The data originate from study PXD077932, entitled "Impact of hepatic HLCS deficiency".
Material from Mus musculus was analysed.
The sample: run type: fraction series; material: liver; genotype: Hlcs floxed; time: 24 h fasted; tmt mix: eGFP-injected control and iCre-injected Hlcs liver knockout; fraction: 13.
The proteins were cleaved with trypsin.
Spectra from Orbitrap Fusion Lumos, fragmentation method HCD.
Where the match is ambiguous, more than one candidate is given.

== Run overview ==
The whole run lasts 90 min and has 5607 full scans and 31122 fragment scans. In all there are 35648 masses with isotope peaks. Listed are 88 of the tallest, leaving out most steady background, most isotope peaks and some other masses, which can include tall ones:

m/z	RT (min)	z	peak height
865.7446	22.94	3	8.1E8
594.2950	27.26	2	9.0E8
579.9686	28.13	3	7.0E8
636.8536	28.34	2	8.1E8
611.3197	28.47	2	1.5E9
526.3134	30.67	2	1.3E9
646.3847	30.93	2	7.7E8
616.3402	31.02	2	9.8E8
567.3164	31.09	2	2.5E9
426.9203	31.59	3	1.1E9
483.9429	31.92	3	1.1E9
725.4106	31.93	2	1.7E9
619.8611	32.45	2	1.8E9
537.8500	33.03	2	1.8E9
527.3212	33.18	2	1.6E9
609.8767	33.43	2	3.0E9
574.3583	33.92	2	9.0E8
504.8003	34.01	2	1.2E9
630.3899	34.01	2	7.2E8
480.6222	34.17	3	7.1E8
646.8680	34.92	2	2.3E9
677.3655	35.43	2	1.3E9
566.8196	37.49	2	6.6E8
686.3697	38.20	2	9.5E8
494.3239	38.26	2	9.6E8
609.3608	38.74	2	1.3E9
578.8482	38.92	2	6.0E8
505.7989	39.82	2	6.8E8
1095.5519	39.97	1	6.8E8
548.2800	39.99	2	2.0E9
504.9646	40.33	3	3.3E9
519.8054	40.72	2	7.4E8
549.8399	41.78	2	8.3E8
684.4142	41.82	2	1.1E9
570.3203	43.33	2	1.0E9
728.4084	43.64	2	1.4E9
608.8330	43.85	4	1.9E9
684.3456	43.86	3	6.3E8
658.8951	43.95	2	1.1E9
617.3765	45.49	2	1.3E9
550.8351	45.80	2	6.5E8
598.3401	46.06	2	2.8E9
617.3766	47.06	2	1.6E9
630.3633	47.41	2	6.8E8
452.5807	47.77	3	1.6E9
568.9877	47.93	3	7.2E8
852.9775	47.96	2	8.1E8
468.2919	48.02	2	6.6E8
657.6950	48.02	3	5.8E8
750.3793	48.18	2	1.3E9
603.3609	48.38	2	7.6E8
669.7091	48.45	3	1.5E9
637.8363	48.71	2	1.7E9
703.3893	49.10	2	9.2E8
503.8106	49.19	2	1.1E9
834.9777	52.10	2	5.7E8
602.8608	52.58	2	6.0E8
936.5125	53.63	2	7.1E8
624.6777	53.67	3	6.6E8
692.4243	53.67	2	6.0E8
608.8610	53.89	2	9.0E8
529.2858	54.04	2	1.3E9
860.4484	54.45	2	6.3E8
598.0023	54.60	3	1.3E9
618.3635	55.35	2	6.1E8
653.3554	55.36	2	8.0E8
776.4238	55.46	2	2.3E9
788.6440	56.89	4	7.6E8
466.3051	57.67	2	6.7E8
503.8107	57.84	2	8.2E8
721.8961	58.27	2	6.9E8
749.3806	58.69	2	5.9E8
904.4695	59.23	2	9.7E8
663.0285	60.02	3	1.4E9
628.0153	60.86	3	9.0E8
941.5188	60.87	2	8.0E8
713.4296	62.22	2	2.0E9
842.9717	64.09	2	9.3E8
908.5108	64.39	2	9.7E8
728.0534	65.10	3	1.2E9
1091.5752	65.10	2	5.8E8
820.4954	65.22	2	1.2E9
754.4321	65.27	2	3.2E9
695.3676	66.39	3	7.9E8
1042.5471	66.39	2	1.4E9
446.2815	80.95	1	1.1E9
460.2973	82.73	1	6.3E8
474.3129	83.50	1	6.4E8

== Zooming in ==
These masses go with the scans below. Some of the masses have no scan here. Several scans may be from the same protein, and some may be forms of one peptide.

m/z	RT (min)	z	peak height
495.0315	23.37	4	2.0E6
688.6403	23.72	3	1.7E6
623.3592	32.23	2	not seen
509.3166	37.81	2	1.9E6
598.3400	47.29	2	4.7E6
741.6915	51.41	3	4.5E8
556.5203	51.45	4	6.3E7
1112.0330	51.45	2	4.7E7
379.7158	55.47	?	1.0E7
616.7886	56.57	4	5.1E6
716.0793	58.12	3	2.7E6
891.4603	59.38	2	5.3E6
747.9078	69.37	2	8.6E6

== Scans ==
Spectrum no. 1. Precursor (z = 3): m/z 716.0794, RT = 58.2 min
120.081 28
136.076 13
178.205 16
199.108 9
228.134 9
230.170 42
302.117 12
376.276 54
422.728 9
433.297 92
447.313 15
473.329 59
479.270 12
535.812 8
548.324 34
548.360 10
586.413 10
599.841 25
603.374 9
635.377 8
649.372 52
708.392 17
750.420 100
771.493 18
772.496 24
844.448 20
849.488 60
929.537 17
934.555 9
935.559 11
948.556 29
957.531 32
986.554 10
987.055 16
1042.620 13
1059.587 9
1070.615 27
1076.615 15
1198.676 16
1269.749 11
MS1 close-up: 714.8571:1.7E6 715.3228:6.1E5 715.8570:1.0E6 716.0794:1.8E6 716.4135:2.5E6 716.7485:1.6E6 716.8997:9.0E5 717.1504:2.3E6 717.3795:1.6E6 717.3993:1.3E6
Best candidate: (tmt)-RP(ox)NSGSLIQVVTTDGK(tmt)
Conf.: fair, 70%
Marked peaks: y1 = 376.276; y2 = 433.297; y3 = 548.324; y4 = 649.372; y5 = 750.420; y6 = 849.488; y7 = 948.556; y8 = 1076.615; b6 = 844.448; b6++ = 422.728; b7 = 957.531; b7++ = 479.270; b8 = 1070.615; b8++ = 535.812; b9 = 1198.676; b9++ = 599.841; y8-NH3 = 1059.587; a7 = 929.537; a8 = 1042.620; internal QV = 228.134; tag ion = 230.170

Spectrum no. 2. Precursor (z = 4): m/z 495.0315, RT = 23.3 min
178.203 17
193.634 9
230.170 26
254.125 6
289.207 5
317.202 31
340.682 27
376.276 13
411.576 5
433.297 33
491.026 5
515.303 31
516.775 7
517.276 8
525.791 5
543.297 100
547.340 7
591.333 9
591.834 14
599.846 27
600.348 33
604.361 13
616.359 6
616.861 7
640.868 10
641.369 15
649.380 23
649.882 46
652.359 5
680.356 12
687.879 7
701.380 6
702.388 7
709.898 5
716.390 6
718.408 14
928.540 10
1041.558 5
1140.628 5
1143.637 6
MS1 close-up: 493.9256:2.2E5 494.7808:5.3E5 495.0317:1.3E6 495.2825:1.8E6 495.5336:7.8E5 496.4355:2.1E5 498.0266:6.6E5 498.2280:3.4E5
Best candidate: (tmt)-SPEHVNRPINGNGK(tmt)
Conf.: firm, 99%
Marked peaks: y1 = 376.276; y2 = 433.297; y3 = 547.340; y4 = 604.361; y5 = 718.408; y7 = 928.540; y9++ = 599.846; y10++ = 649.380; b1 = 317.202; b3 = 543.297; b4 = 680.356; b4++ = 340.682; y5-NH3 = 701.380; y9-NH3++ = 591.333; y10-NH3++ = 640.868; b7-NH3++ = 516.775; a1 = 289.207; a3 = 515.303; a4 = 652.359; tag ion = 230.170; b7-NH3++ 13C = 517.276; y9++ 13C = 600.348; y10-NH3++ 13C = 641.369

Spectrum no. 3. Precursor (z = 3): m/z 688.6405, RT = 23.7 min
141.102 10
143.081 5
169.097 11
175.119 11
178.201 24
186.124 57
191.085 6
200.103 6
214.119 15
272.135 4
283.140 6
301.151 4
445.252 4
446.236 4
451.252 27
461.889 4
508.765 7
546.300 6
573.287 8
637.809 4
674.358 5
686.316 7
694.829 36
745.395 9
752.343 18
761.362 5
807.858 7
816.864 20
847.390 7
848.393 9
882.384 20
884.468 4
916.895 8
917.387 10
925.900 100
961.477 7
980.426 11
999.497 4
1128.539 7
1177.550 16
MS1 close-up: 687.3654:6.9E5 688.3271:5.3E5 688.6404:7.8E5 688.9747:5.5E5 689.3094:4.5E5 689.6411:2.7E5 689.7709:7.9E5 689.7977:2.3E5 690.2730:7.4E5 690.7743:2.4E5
Best candidate: NVSMEDNEEDRAQTGVNR
Conf.: firm, 99%
Marked peaks: y1 = 175.119; y4 = 445.252; y5 = 546.300; y6 = 674.358; y7 = 745.395; y8++ = 451.252; y9++ = 508.765; y10++ = 573.287; y11++ = 637.809; y12++ = 694.829; y13++ = 752.343; y14++ = 816.864; y15++ = 882.384; y16++ = 925.900; b2 = 214.119; b3 = 301.151; y2-NH3 = 272.135; y8-NH3 = 884.468; y9-NH3 = 999.497; y10-NH3 = 1128.539; y12-NH3++ = 686.316; y14-H2O++ = 807.858; y16-H2O++ = 916.895; y16-NH3++ = 917.387; b3-H2O = 283.140; a2 = 186.124; internal AQ = 200.103

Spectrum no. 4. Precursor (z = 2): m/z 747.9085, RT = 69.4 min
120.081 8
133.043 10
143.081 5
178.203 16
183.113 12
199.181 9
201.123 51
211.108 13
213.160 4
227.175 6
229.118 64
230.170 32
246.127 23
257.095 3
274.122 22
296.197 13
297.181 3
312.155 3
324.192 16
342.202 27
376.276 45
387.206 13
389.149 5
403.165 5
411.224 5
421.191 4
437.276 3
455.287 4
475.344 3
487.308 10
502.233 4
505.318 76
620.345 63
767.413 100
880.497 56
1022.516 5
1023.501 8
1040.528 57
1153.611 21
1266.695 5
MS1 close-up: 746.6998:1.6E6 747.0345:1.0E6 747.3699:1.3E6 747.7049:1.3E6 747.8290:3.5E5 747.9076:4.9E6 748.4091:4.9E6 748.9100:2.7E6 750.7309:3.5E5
Best candidate: EVLLC(cam)LFDEK(tmt)
Conf.: firm, 99%
Marked peaks: y1 = 376.276; y2 = 505.318; y3 = 620.345; y4 = 767.413; y5 = 880.497; y6 = 1040.528; y7 = 1153.611; y8 = 1266.695; b2 = 229.118; b3 = 342.202; b4 = 455.287; y2-H2O = 487.308; y6-H2O = 1022.516; y6-NH3 = 1023.501; b2-H2O = 211.108; b3-H2O = 324.192; b4-H2O = 437.276; a2 = 201.123; internal LL-CO = 199.181; internal VL = 213.160; internal LL = 227.175; internal LC(cam)-CO = 246.127; internal LC(cam) = 274.122; internal LLC(cam) = 387.206; internal C(cam)LF = 421.191; imm F = 120.081; imm C(cam) = 133.043; tag ion = 230.170

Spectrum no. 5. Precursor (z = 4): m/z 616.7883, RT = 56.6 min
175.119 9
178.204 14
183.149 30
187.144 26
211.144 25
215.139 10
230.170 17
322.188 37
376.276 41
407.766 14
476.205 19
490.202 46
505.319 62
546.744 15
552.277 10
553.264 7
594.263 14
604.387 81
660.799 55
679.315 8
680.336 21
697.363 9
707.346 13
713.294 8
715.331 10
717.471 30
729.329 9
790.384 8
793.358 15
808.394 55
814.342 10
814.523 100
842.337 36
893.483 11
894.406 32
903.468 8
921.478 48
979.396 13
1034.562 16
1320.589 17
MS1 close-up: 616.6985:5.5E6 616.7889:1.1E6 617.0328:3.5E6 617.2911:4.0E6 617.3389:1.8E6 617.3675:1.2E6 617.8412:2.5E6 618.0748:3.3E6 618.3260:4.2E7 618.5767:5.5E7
Best candidate: (tmt)-YC(cam)C(cam)EHLLDHITNNQDFR
Conf.: firm, 99%
Marked peaks: y1 = 175.119; y2 = 322.188; y5 = 679.315; y6 = 793.358; y7 = 894.406; b2 = 553.264; b3 = 713.294; b4 = 842.337; b5 = 979.396; b5++ = 490.202; b6++ = 546.744; b8 = 1320.589; b8++ = 660.799; b9++ = 729.329; a4 = 814.342; tag ion = 230.170

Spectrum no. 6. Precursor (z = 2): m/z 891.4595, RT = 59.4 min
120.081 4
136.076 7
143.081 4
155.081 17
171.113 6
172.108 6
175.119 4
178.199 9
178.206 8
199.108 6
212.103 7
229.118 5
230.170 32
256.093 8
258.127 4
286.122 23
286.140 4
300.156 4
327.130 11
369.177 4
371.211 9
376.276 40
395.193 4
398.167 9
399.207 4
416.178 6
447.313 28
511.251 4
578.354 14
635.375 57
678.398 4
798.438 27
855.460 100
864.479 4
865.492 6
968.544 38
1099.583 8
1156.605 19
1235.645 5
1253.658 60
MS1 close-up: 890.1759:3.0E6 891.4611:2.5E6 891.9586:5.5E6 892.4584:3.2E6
Best candidate: AALDGTPGMIGYGMAK(tmt)
Conf.: firm, 99%
Marked peaks: y1 = 376.276; y2 = 447.313; y3 = 578.354; y4 = 635.375; y5 = 798.438; y6 = 855.460; y7 = 968.544; y8 = 1099.583; y9 = 1156.605; y10 = 1253.658; b2 = 143.081; b6-H2O = 511.251; internal PG = 155.081; internal IG = 171.113; internal TP = 199.108; internal LD = 229.118; internal PGM = 286.122; internal LDG = 286.140; internal ALD = 300.156; internal PGMI = 399.207; imm Y = 136.076; tag ion = 230.170

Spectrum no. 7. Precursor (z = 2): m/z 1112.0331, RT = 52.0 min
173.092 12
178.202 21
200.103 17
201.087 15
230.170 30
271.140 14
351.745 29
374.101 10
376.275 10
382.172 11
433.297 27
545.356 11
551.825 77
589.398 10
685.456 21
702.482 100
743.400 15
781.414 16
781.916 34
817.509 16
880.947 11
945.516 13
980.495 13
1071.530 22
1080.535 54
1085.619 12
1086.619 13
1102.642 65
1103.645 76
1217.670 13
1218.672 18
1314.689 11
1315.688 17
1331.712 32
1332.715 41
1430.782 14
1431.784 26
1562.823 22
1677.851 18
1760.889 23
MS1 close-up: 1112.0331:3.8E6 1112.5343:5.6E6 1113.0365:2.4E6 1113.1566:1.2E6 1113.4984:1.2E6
Best candidate: EAAQM(ox)DMVNDGVEDLRGK(tmt)
Conf.: good, 90%
Other possibilities: EAAQMDM(ox)VNDGVEDLRGK(tmt) [speculative, 5%]
Marked peaks (best match): y1 = 376.275; y2 = 433.297; y3 = 589.398; y4 = 702.482; y5 = 817.509; y8 = 1102.642; y9 = 1217.670; y10 = 1331.712; y11 = 1430.782; y12++ = 781.414; b2 = 201.087; y4-NH3 = 685.456; y8-NH3 = 1085.619; y10-NH3 = 1314.689; b4-H2O = 382.172; a2 = 173.092; internal AAQ = 271.140; tag ion = 230.170; y8-NH3 13C = 1086.619; y8 13C = 1103.645; y9 13C = 1218.672; y10-NH3 13C = 1315.688; y10 13C = 1332.715

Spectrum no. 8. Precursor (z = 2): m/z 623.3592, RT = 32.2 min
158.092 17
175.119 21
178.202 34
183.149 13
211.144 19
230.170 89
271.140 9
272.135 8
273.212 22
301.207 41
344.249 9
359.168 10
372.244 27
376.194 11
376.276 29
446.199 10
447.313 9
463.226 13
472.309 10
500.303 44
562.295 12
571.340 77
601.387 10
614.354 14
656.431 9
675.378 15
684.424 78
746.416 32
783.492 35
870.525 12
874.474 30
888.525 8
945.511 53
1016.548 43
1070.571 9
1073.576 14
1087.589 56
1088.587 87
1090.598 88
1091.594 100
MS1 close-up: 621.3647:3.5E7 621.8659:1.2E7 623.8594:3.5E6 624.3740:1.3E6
Best candidate: (tmt)-AAQALVSSGGR
Conf.: firm, 99%
Marked peaks: y1 = 175.119; y4 = 376.194; y5 = 463.226; y6 = 562.295; y7 = 675.378; y8 = 746.416; y9 = 874.474; y10 = 945.511; b1 = 301.207; b2 = 372.244; b3 = 500.303; b4 = 571.340; b5 = 684.424; b6 = 783.492; b7 = 870.525; y1-NH3 = 158.092; y3-NH3 = 272.135; y4-NH3 = 359.168; y5-NH3 = 446.199; a1 = 273.212; a2 = 344.249; a3 = 472.309; a5 = 656.431; parent-H2O++ = 614.354; internal AQA = 271.140; tag ion = 230.170

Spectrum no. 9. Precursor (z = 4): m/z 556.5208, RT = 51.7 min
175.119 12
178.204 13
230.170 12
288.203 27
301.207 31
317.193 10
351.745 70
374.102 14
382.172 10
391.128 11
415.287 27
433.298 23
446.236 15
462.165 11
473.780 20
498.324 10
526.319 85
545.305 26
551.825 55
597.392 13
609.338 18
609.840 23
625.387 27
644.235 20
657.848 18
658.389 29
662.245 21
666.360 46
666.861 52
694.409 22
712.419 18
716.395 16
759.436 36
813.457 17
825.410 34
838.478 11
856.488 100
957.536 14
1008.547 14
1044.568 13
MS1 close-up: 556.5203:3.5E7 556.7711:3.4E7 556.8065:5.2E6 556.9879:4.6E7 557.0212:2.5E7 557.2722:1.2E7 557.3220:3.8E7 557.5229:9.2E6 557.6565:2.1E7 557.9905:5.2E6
Best candidate: EAAQM(ox)DMVNDGVEDLRGK(tmt)
Conf.: good, 85%
Marked peaks: y2 = 433.298; y4++ = 351.745; y6++ = 473.780; y8++ = 551.825; y9++ = 609.338; y10++ = 666.360; b6 = 662.245; y2-H2O = 415.287; y10-NH3++ = 657.848; b4-H2O = 382.172; b6-H2O = 644.235; internal QM(ox)D = 391.128; internal AQM(ox)D = 462.165; tag ion = 230.170; y9++ 13C = 609.840; y10++ 13C = 666.861

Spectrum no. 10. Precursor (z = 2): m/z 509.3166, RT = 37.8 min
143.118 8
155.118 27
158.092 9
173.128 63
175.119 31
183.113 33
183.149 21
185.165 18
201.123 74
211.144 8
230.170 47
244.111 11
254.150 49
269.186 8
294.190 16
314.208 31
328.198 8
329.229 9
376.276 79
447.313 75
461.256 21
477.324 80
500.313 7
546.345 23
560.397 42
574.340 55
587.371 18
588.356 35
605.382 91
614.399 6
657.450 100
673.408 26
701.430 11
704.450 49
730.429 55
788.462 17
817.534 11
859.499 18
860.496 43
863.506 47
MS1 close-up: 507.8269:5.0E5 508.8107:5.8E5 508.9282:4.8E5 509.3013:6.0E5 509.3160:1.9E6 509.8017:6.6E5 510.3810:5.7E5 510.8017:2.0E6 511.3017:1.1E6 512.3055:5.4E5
Best candidate: (tmt)-SSGIVGIR
Conf.: firm, 99%
Marked peaks: y1 = 175.119; y6 = 614.399; y7 = 701.430; b3 = 461.256; b4 = 574.340; b5 = 673.408; b6 = 730.429; y1-NH3 = 158.092; y3-NH3 = 328.198; a4 = 546.345; parent-H2O++ = 500.313; tag ion = 230.170

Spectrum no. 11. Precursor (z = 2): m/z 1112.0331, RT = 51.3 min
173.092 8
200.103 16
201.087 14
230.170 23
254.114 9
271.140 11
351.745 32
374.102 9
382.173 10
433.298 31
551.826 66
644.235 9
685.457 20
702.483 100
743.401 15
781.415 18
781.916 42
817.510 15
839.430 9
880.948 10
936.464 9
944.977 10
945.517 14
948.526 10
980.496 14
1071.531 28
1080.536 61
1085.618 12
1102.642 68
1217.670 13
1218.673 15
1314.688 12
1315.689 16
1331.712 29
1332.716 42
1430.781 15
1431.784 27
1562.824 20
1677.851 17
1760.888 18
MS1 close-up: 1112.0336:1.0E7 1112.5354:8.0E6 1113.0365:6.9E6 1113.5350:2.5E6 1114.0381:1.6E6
The same precursor as scan 7. Shared peaks include that scan's y2, y4, y5, y8, y9, y10, y11 and y12++.
Best candidate: EAAQM(ox)DMVNDGVEDLRGK(tmt)
Conf.: firm, 99%
Marked peaks: y2 = 433.298; y4 = 702.483; y5 = 817.510; y8 = 1102.642; y9 = 1217.670; y10 = 1331.712; y11 = 1430.781; y12++ = 781.415; b2 = 201.087; y4-NH3 = 685.457; y8-NH3 = 1085.618; y10-NH3 = 1314.688; b3-H2O = 254.114; b4-H2O = 382.173; b6-H2O = 644.235; a2 = 173.092; internal AQ = 200.103; internal AAQ = 271.140; tag ion = 230.170; y9 13C = 1218.673; y10-NH3 13C = 1315.689; y10 13C = 1332.716

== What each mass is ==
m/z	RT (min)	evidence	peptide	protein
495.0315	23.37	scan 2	(tmt)-SPEHVNRPINGNGK(tmt)	Gstp1 (or a close relative)
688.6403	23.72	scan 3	NVSMEDNEEDRAQTGVNR	Tdo2
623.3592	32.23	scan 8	(tmt)-AAQALVSSGGR	Hsd17b8
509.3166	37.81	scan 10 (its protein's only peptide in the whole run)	(tmt)-SSGIVGIR	Slc38a3 (rests on one peptide)
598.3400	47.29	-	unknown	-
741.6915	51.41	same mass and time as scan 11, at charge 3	EAAQM(ox)DMVNDGVEDLRGK(tmt)	Gstp1
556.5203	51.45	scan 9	EAAQM(ox)DMVNDGVEDLRGK(tmt)	Gstp1
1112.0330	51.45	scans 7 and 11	EAAQM(ox)DMVNDGVEDLRGK(tmt)	Gstp1
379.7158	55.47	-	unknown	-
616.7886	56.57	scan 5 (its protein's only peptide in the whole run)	(tmt)-YC(cam)C(cam)EHLLDHITNNQDFR	Ppm1a (rests on one peptide)
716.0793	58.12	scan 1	(tmt)-RP(ox)NSGSLIQVVTTDGK(tmt) (uncertain)	Qdpr, if the peptide is right
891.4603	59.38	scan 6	AALDGTPGMIGYGMAK(tmt)	Qdpr
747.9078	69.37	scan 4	EVLLC(cam)LFDEK(tmt)	Tdo2

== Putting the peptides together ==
- Scans 2, 7, 9 and 11: 2 peptides of Glutathione S-transferase P 1 (Gstp1, P19157). These scans cover residues 86-103 and 196-209 of its 210 residues. 1 of the peptides could also come from a close relative.
- Scans 3 and 4: 2 peptides of Tryptophan 2,3-dioxygenase (Tdo2, P48776). These scans cover residues 17-34 and 262-271 of its 406 residues.